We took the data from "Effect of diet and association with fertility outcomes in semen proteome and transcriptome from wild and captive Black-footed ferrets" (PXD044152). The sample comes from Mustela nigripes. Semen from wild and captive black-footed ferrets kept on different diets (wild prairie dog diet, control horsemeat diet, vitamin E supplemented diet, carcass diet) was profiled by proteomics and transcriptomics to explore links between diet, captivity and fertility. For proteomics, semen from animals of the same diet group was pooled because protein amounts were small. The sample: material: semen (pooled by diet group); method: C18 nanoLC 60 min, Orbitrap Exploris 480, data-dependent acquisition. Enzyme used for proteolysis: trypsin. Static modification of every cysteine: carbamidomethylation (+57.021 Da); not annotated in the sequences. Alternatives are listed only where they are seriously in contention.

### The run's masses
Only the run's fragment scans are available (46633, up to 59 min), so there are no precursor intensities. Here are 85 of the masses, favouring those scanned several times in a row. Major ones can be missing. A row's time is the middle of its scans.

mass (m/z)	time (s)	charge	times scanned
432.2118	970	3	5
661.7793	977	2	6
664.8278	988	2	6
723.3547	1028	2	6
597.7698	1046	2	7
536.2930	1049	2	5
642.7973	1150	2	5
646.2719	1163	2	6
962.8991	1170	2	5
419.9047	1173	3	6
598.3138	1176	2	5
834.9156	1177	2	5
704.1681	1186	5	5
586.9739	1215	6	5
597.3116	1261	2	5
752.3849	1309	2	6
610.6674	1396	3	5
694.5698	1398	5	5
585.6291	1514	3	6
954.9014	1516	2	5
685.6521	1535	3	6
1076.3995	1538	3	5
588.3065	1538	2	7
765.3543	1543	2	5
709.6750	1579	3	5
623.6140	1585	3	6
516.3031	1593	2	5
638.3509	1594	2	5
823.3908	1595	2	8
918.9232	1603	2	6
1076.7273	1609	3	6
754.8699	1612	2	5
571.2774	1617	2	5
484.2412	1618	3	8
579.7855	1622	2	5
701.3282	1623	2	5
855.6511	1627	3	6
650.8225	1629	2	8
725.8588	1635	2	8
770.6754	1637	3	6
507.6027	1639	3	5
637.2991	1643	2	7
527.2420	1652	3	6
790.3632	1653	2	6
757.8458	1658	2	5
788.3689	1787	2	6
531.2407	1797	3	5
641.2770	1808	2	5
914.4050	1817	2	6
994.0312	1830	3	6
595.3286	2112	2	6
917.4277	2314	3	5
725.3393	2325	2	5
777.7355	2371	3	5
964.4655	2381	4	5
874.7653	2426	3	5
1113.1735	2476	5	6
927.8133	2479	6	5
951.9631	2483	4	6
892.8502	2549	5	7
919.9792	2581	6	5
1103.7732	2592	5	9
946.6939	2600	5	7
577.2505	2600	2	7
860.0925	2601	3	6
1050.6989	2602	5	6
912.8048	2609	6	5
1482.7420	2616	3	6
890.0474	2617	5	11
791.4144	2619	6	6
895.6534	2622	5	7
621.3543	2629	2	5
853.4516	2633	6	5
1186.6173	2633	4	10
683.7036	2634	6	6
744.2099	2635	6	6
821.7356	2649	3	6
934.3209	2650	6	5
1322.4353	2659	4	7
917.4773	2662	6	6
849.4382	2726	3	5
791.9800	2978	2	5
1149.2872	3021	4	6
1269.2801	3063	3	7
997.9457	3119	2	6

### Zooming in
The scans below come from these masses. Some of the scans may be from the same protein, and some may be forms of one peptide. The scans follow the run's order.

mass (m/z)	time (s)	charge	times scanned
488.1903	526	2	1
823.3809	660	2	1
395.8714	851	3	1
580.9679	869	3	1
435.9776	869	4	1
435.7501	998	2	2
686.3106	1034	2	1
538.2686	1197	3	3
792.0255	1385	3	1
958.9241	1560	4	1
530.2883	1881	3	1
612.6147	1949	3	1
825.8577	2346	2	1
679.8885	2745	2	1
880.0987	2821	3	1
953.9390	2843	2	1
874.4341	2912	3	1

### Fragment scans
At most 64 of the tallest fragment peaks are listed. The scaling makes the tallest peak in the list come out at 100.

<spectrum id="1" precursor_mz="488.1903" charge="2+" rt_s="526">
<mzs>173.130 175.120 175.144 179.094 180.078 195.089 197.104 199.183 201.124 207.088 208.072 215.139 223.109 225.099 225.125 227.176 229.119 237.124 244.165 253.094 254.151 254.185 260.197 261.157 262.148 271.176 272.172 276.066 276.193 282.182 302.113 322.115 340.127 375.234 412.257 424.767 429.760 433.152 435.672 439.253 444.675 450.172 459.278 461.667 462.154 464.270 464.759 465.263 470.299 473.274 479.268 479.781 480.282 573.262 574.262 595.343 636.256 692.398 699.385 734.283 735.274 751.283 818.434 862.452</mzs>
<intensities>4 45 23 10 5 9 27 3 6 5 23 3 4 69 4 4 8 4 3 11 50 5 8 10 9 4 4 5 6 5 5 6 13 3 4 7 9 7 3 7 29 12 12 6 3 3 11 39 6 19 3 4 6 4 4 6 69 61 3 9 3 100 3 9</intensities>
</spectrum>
Interpretation: SHDWCDR 99%
Protein: Lysozyme-like protein 4 isoform X1 (LYZL4, A0A8U0SWC1, Mustela putorius)
Identified fragments: 175.120 -> y1; 197.104 -> a2; 207.088 -> b2-H2O; 225.099 -> b2; 253.094 -> int HD; 276.066 -> int CD; 302.113 -> int DW; 322.115 -> b3-H2O; 340.127 -> b3; 433.152 -> y3-NH3; 435.672 -> y6-H2O++; 444.675 -> y6++; 450.172 -> y3; 636.256 -> y4; 751.283 -> y5

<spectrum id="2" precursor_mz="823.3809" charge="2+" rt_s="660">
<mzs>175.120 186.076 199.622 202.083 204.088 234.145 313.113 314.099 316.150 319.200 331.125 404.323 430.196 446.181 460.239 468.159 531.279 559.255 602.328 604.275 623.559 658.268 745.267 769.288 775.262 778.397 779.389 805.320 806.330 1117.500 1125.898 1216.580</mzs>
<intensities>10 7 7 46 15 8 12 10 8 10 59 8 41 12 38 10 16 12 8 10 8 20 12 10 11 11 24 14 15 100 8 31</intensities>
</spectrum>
Interpretation: NSEVVPSDSEAAPESK 90%
Protein: Mucin-4 (MUC4, A0A8U0NNR2, Mustela putorius)
Identified fragments: 202.083 -> b2; 234.145 -> y2; 313.113 -> b3-H2O; 314.099 -> b3-NH3; 316.150 -> int SEV; 331.125 -> b3; 430.196 -> b4; 460.239 -> y4; 531.279 -> y5; 559.255 -> y11++; 1117.500 -> y11; 1216.580 -> y12

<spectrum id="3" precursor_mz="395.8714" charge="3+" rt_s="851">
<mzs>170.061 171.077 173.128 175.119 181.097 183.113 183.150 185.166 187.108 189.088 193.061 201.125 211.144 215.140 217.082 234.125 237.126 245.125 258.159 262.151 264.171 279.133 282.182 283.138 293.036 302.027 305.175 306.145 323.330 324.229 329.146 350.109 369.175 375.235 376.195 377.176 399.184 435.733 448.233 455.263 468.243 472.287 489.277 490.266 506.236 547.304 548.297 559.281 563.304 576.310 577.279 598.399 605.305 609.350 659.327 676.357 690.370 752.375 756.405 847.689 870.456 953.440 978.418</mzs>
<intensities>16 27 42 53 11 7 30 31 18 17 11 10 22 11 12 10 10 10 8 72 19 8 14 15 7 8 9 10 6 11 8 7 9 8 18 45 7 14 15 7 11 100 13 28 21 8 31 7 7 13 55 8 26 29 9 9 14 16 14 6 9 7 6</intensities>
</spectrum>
Interpretation: TDVNFHPISR 99%
Protein: Mucin-4 (MUC4, A0A8U0NNR2, Mustela putorius)
Identified fragments: 175.119 -> y1; 189.088 -> a2; 217.082 -> b2; 245.125 -> y2-NH3; 262.151 -> y2; 305.175 -> y5++; 329.146 -> int DVN; 375.235 -> y3; 435.733 -> y7++; 455.263 -> y4-NH3; 472.287 -> y4; 609.350 -> y5; 870.456 -> y7

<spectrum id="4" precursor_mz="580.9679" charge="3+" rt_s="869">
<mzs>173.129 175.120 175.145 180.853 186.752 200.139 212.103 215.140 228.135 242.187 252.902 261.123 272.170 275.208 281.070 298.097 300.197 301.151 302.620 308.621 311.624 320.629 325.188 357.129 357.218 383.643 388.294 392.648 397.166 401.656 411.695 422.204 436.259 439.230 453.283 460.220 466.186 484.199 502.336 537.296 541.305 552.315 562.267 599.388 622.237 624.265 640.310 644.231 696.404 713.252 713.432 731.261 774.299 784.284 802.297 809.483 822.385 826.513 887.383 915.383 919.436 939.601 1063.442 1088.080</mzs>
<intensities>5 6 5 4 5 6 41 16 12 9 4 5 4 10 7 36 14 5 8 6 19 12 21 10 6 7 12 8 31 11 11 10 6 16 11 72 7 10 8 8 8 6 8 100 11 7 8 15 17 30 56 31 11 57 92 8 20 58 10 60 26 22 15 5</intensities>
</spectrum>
Interpretation: CHVSCSALLNPNLKK 99%
Protein: Lysozyme-like protein 4 isoform X1 (LYZL4, A0A8U0SWC1, Mustela putorius)
Identified fragments: 200.139 -> int LN-CO; 212.103 -> int NP; 228.135 -> int LN; 242.187 -> int LK; 275.208 -> y2; 298.097 -> b2; 300.197 -> y5++; 325.188 -> int LNP; 357.129 -> b6-H2O++; 357.218 -> y6++; 388.294 -> y3; 392.648 -> b7-H2O++; 397.166 -> b3; 401.656 -> b7++; 439.230 -> int LNPN; 453.283 -> int PNLK; 466.186 -> b4-H2O; 484.199 -> b4; 502.336 -> y4; 599.388 -> y5; 644.231 -> b5; 696.404 -> y6-NH3; 713.252 -> b6-H2O; 713.432 -> y6; 731.261 -> b6; 774.299 -> a7; 784.284 -> b7-H2O; 802.297 -> b7; 809.483 -> y7-NH3; 826.513 -> y7; 887.383 -> a8; 915.383 -> b8; 939.601 -> y8

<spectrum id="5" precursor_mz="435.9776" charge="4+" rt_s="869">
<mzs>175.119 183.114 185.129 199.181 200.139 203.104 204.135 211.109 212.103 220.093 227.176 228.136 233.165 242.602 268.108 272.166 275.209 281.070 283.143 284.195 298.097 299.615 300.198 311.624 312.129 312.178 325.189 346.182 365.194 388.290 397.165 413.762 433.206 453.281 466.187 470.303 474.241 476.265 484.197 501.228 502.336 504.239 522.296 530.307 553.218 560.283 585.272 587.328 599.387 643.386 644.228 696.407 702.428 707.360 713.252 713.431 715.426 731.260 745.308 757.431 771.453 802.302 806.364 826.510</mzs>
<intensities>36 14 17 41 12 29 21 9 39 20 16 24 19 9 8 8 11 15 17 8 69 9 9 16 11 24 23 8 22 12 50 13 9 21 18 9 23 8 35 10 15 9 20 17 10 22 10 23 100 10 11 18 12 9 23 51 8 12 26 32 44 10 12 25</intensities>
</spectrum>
The same neutral mass as scan 4, at another charge and at about the same time. The peaks in common include scan 4's b7, y2, y3, y4, y5, y5++, y6 and y7.
Interpretation: CHVSCSALLNPNLKK 99%
Protein: Lysozyme-like protein 4 isoform X1 (LYZL4, A0A8U0SWC1, Mustela putorius)
Identified fragments: 242.602 -> b4++; 275.209 -> y2; 298.097 -> b2; 300.198 -> y5++; 325.189 -> int LNP; 388.290 -> y3; 397.165 -> b3; 413.762 -> y7++; 453.281 -> int PNLK; 466.187 -> b4-H2O; 470.303 -> y8++; 484.197 -> b4; 502.336 -> y4; 599.387 -> y5; 644.228 -> b5; 696.407 -> y6-NH3; 713.252 -> b6-H2O; 713.431 -> y6; 731.260 -> b6; 802.302 -> b7; 826.510 -> y7

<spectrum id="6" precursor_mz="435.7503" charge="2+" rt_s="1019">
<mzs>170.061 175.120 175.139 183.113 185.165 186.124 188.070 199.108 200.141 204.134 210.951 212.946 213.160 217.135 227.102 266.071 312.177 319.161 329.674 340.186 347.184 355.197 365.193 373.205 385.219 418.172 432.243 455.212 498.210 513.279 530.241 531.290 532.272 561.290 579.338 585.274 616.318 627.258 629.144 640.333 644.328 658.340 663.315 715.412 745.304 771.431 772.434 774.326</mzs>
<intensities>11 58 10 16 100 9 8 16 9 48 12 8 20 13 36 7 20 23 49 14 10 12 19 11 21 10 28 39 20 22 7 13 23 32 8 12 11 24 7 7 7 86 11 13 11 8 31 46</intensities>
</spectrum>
Interpretation: VLQFAHR 80%; alternatively anything else 20%
Protein: Galectin (GRIFIN, A0A8U0ND78, Mustela putorius), if the peptide is right
Identified fragments: 175.120 -> y1; 185.165 -> a2; 213.160 -> b2; 312.177 -> y2; 329.674 -> y5++; 340.186 -> b6-NH3++; 658.340 -> y5; 771.431 -> y6

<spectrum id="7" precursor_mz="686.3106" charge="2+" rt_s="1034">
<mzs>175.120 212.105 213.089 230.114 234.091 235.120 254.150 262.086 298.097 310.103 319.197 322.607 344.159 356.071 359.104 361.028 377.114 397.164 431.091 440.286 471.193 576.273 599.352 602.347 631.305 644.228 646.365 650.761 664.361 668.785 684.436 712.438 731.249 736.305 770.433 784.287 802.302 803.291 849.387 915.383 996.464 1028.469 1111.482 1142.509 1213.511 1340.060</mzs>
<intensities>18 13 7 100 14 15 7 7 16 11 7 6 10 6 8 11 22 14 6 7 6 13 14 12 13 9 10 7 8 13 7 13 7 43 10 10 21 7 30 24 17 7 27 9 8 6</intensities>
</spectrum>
Relative to scan 5, this peptide measures about 369.27 Da lighter. Shared peaks include that scan's b2, b3, b5 and b7. Moved by the same mass: scan 5's y5 to 230.114 (y2 here), y6 to 344.159 (y3 here).
Interpretation: CHVSCSALLNPN 99%
Protein: Lysozyme-like protein 4 isoform X1 (LYZL4, A0A8U0SWC1, Mustela putorius)
Identified fragments: 212.105 -> y2-H2O; 213.089 -> y2-NH3; 230.114 -> y2; 298.097 -> b2; 344.159 -> y3; 397.164 -> b3; 644.228 -> b5; 784.287 -> b7-H2O; 802.302 -> b7; 915.383 -> b8; 1028.469 -> b9; 1142.509 -> b10

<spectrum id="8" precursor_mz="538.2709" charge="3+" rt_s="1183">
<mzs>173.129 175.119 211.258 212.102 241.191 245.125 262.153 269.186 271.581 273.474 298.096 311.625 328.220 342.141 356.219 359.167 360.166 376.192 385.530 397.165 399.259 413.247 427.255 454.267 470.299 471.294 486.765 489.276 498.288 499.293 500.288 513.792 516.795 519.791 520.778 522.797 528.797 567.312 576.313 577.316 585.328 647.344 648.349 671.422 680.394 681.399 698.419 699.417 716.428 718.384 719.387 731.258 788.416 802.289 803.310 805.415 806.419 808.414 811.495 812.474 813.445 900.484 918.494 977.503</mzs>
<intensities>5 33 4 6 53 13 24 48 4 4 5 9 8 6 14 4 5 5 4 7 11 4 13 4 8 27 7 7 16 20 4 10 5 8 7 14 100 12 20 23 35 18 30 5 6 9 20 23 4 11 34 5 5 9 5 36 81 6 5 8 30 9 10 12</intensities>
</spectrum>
Relative to scan 5, the neutral mass is about 128.09 Da lighter. Recurring here: scan 5's b2, b3, b6 and b7. Moved by the same mass: that scan's y5 to 471.294 (y4 here), y6 to 585.328 (y5 here), y7 to 698.419 (y6 here).
Interpretation: CHVSCSALLNPNLK 90%
Protein: Lysozyme-like protein 4 isoform X1 (LYZL4, A0A8U0SWC1, Mustela putorius)
Identified fragments: 298.096 -> b2; 397.165 -> b3; 454.267 -> y4-NH3; 471.294 -> y4; 585.328 -> y5; 681.399 -> y6-NH3; 698.419 -> y6; 718.384 -> y13-NH3++; 731.258 -> b6; 802.289 -> b7; 811.495 -> y7

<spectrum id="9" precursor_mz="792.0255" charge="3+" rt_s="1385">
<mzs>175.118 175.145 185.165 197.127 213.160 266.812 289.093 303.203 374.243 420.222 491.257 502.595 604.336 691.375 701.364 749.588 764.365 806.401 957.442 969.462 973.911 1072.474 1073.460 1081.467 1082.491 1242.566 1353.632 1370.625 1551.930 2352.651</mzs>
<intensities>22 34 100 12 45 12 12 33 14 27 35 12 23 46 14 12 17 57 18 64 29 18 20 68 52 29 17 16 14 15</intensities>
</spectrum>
Interpretation: LVSECDGDKQCIYDSLATGSR 99%
Protein: Mucin-4 (MUC4, A0A8U0NNR2, Mustela putorius)
Identified fragments: 175.118 -> y1; 185.165 -> a2; 213.160 -> b2; 420.222 -> y4; 491.257 -> y5; 604.336 -> y6; 691.375 -> y7; 806.401 -> y8; 969.462 -> y9; 1072.474 -> y19-H2O++; 1081.467 -> y19++; 1242.566 -> y11; 1353.632 -> y12-NH3; 1370.625 -> y12

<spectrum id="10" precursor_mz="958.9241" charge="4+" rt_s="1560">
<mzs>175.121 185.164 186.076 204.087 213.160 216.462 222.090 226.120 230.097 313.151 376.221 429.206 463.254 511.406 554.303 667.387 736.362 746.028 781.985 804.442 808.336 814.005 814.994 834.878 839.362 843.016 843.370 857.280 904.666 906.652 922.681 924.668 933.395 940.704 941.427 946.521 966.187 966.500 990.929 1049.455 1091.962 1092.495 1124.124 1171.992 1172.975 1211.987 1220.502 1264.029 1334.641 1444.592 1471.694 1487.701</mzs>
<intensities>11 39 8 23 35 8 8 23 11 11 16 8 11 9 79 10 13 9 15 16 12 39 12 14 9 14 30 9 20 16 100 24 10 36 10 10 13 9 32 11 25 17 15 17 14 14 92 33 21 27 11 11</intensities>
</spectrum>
Interpretation: LVYSPQSGLTCVSPCSDGYCEHGGQCQHLPQGPR isolated at M+1 90%
Protein: Mucin-4 (MUC4, A0A8U0NNR2, Mustela putorius)
Identified fragments: 175.121 -> y1; 185.164 -> a2; 213.160 -> b2; 226.120 -> int PQ; 313.151 -> int SPQ; 376.221 -> b3; 463.254 -> b4; 554.303 -> y5; 667.387 -> y6; 804.442 -> y7; 814.005 -> y21+++; 843.016 -> y22+++; 990.929 -> y17++; 1091.962 -> y19++; 1211.987 -> y21-NH3++; 1220.502 -> y21++; 1264.029 -> y22++; 1334.641 -> y12; 1471.694 -> y13

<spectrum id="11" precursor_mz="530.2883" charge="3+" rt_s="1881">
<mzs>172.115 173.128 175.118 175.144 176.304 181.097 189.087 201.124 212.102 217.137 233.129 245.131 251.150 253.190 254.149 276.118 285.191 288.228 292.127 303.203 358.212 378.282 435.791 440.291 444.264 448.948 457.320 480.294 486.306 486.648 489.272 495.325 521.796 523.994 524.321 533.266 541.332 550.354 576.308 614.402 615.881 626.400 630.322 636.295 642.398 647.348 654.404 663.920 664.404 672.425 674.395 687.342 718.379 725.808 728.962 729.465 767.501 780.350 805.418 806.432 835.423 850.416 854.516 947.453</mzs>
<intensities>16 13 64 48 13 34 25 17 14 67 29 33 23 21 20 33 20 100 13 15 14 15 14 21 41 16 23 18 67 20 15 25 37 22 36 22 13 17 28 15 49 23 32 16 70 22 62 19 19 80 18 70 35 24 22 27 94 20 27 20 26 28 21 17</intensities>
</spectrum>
Interpretation: KGVPLFPYGPSVGDR 99%
Protein: Mucin-4 (MUC4, A0A8U0NNR2, Mustela putorius)
Identified fragments: 175.118 -> y1; 285.191 -> b3; 495.325 -> b5; 533.266 -> y5; 614.402 -> a6; 630.322 -> y6; 642.398 -> b6; 687.342 -> y7; 850.416 -> y8; 947.453 -> y9

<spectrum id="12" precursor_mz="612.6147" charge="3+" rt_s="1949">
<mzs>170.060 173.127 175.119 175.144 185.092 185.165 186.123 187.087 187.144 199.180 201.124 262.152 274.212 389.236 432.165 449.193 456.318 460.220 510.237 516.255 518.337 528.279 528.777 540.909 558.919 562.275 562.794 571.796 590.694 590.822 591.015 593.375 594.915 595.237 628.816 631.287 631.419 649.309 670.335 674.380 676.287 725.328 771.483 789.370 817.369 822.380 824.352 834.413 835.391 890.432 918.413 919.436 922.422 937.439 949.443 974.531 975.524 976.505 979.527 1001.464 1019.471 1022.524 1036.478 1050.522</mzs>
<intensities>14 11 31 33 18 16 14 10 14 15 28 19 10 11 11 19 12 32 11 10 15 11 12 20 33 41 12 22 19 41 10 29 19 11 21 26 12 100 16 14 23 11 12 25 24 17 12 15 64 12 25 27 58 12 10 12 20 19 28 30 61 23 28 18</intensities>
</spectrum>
Interpretation: GKEGMGAWPSWSLNCR 99%
Protein: Lysozyme-like protein 4 isoform X1 (LYZL4, A0A8U0SWC1, Mustela putorius)
Identified fragments: 175.119 -> y1; 186.123 -> b2; 432.165 -> y3-NH3; 449.193 -> y3; 510.237 -> y8++; 562.275 -> y4; 631.287 -> b7; 649.309 -> y5; 789.370 -> a8; 817.369 -> b8; 835.391 -> y6; 922.422 -> y7; 1001.464 -> b10; 1019.471 -> y8

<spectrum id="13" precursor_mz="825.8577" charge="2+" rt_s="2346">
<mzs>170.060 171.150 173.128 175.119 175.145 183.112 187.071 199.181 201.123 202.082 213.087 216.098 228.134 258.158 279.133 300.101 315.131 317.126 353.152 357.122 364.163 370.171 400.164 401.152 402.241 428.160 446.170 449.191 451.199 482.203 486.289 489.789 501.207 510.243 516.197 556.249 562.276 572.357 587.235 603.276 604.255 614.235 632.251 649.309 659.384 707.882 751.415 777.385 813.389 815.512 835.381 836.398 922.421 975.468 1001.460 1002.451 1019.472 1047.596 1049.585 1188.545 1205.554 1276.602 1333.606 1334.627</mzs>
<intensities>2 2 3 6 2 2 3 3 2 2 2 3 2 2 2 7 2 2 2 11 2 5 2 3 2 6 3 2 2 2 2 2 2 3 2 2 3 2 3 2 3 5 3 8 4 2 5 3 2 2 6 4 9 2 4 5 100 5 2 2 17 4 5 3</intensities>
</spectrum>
Compared with scan 12, this peptide measures about 185.12 Da lighter. Shared peaks include that scan's y1, y3, y4, y5, y6, y7, y8 and y8++. Moved by the same mass: that scan's b7 to 446.170 (b5 here), b8 to 632.251 (b6 here).
Interpretation: EGMGAWPSWSLNCR 99%
Protein: Lysozyme-like protein 4 isoform X1 (LYZL4, A0A8U0SWC1, Mustela putorius)
Identified fragments: 173.128 -> int SL-CO; 175.119 -> y1; 183.112 -> int SL-H2O; 187.071 -> b2; 201.123 -> int SL; 228.134 -> int LN; 300.101 -> b3-H2O; 317.126 -> int GMGA; 357.122 -> b4-H2O; 428.160 -> b5-H2O; 446.170 -> b5; 449.191 -> y3; 510.243 -> y8++; 562.276 -> y4; 603.276 -> y9++; 604.255 -> a6; 614.235 -> b6-H2O; 632.251 -> b6; 649.309 -> y5; 835.381 -> y6; 922.421 -> y7; 1001.460 -> y8-H2O; 1002.451 -> y8-NH3; 1019.472 -> y8; 1205.554 -> y9; 1276.602 -> y10; 1333.606 -> y11

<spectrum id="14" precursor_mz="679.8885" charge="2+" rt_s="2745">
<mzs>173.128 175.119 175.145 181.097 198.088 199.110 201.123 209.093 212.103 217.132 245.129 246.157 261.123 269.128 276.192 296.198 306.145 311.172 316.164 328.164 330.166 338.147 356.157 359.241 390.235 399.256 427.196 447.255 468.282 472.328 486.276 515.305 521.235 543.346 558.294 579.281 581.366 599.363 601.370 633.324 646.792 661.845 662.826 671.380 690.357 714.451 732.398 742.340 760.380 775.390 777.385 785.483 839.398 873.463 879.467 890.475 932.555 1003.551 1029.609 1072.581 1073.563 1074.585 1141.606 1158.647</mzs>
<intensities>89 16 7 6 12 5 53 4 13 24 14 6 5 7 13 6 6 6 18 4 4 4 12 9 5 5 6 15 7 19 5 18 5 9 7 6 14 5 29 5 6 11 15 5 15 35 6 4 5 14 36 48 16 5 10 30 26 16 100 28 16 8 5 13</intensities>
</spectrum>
Interpretation: SLEPFALEILAR 99%
Protein: Mucin-4 (MUC4, A0A8U0NNR2, Mustela putorius)
Identified fragments: 173.128 -> a2; 175.119 -> y1; 201.123 -> b2; 217.132 -> int PF-CO; 245.129 -> int PF; 246.157 -> y2; 316.164 -> int PFA; 330.166 -> b3; 359.241 -> y3; 472.328 -> y4; 515.305 -> y9++; 558.294 -> int PFALE; 601.370 -> y5; 671.380 -> prec-NH3++; 714.451 -> y6; 785.483 -> y7; 932.555 -> y8; 1029.609 -> y9; 1158.647 -> y10

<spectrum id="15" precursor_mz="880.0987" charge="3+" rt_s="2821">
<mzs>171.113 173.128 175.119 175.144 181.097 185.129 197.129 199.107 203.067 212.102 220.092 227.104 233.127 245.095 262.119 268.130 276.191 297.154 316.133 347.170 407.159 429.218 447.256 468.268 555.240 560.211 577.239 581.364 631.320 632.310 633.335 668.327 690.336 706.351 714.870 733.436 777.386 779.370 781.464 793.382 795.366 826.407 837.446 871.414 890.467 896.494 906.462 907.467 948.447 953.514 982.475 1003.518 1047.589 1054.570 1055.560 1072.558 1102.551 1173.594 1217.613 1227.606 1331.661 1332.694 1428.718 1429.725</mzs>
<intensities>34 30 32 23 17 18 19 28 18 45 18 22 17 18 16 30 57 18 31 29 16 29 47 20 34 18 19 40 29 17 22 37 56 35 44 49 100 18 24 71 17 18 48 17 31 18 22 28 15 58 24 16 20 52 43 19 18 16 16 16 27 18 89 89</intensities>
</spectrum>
Interpretation: FNPM[Oxidation]AIYENLPGGYTGYGLFQIR isolated at M+1 95%
Protein: Lysozyme-like protein 4 isoform X1 (LYZL4, A0A8U0SWC1, Mustela putorius)
Identified fragments: 175.119 -> y1; 212.102 -> int PGG; 245.095 -> b2-NH3; 262.119 -> b2; 316.133 -> int PM[Oxidation]A; 429.218 -> int PM[Oxidation]AI; 560.211 -> b5-NH3; 577.239 -> b5; 690.336 -> b6; 706.351 -> y13-NH3++; 714.870 -> y13++; 733.436 -> y6; 896.494 -> y7; 953.514 -> y8; 1054.570 -> y9; 1217.613 -> y10; 1331.661 -> y12; 1428.718 -> y13; 1429.725 -> y13 M+1

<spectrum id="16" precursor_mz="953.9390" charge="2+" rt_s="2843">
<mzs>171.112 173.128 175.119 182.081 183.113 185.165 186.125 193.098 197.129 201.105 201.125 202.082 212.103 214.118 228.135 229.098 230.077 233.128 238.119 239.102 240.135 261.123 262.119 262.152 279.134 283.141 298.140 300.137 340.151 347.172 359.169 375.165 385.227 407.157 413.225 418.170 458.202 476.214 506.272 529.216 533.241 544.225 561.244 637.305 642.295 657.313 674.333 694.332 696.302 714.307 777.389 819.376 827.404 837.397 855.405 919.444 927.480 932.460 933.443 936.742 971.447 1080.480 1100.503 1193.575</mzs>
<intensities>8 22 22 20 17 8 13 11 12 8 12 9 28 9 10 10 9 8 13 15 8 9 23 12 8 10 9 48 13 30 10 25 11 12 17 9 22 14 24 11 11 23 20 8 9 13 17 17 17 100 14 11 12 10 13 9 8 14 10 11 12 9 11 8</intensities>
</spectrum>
Interpretation: FNPMAIYENLPGGYTGY 99%
Protein: Lysozyme-like protein 4 isoform X1 (LYZL4, A0A8U0SWC1, Mustela putorius)
Identified fragments: 182.081 -> y1; 212.103 -> int PGG; 239.102 -> y2; 262.119 -> b2; 300.137 -> int PMA; 340.151 -> y3; 359.169 -> b3; 375.165 -> int PGGY; 407.157 -> int YEN; 413.225 -> int PMAI; 476.214 -> int PGGYT; 544.225 -> b5-NH3; 561.244 -> b5; 657.313 -> b6-NH3; 674.333 -> b6; 696.302 -> y7-H2O; 714.307 -> y7; 837.397 -> b7; 1080.480 -> b9; 1193.575 -> b10

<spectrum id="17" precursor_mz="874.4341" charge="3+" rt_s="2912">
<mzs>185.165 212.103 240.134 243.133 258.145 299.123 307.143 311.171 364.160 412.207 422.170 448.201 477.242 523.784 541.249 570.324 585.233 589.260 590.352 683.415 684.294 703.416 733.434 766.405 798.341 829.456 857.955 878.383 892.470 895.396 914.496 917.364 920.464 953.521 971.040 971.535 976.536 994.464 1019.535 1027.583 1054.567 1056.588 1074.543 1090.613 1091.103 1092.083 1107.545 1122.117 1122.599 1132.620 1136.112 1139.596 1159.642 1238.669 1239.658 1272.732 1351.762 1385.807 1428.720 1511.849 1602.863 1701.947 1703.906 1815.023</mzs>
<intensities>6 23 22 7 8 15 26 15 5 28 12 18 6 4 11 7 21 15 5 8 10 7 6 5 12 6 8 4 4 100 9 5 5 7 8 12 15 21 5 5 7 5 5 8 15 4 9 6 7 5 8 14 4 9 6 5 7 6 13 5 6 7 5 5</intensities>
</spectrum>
Relative to scan 16, this peptide measures about 714.42 Da heavier. Moved by the same mass: that scan's y2 to 953.521 (y8 here), y3 to 1054.567 (y9 here), y7 to 1428.720 (y13 here).
Interpretation: FNPMAIYENLPGGYTGYGLFQIR 60%; alternatively anything else 40%
Protein: Lysozyme-like protein 4 isoform X1 (LYZL4, A0A8U0SWC1, Mustela putorius), if the peptide is right
Identified fragments: 733.434 -> y6; 953.521 -> y8; 1054.567 -> y9; 1428.720 -> y13

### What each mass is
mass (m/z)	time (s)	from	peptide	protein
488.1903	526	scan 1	SHDWCDR	LYZL4
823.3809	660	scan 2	NSEVVPSDSEAAPESK	MUC4
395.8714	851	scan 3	TDVNFHPISR	MUC4
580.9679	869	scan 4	CHVSCSALLNPNLKK	LYZL4
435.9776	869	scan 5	CHVSCSALLNPNLKK	LYZL4
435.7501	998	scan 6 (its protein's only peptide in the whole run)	VLQFAHR (uncertain)	GRIFIN, if the peptide is right (rests on one peptide)
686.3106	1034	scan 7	CHVSCSALLNPN	LYZL4
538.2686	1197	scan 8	CHVSCSALLNPNLK	LYZL4
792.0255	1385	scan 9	LVSECDGDKQCIYDSLATGSR	MUC4
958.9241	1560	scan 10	LVYSPQSGLTCVSPCSDGYCEHGGQCQHLPQGPR isolated at M+1	MUC4
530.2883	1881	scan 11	KGVPLFPYGPSVGDR	MUC4
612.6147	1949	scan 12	GKEGMGAWPSWSLNCR	LYZL4
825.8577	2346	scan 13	EGMGAWPSWSLNCR	LYZL4
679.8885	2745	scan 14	SLEPFALEILAR	MUC4
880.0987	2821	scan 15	FNPM[Oxidation]AIYENLPGGYTGYGLFQIR isolated at M+1	LYZL4
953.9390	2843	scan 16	FNPMAIYENLPGGYTGY	LYZL4
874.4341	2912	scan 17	FNPMAIYENLPGGYTGYGLFQIR (uncertain)	LYZL4, if the peptide is right

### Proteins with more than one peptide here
- Scans 1, 4, 5, 7, 8, 12, 13, 15 and 16: 8 peptides of Lysozyme-like protein 4 isoform X1 (LYZL4, A0A8U0SWC1, Mustela putorius). These scans cover residues 91-120, 125-139 and 150-165 of its 179 residues. Scan 17 may belong here too.
- Scans 2, 3, 9, 10, 11 and 14: 6 peptides of Mucin-4 (MUC4, A0A8U0NNR2, Mustela putorius). These scans cover residues 265-279, 860-880, 957-968, 1161-1176, 1229-1238 and 1266-1299 of its 1365 residues.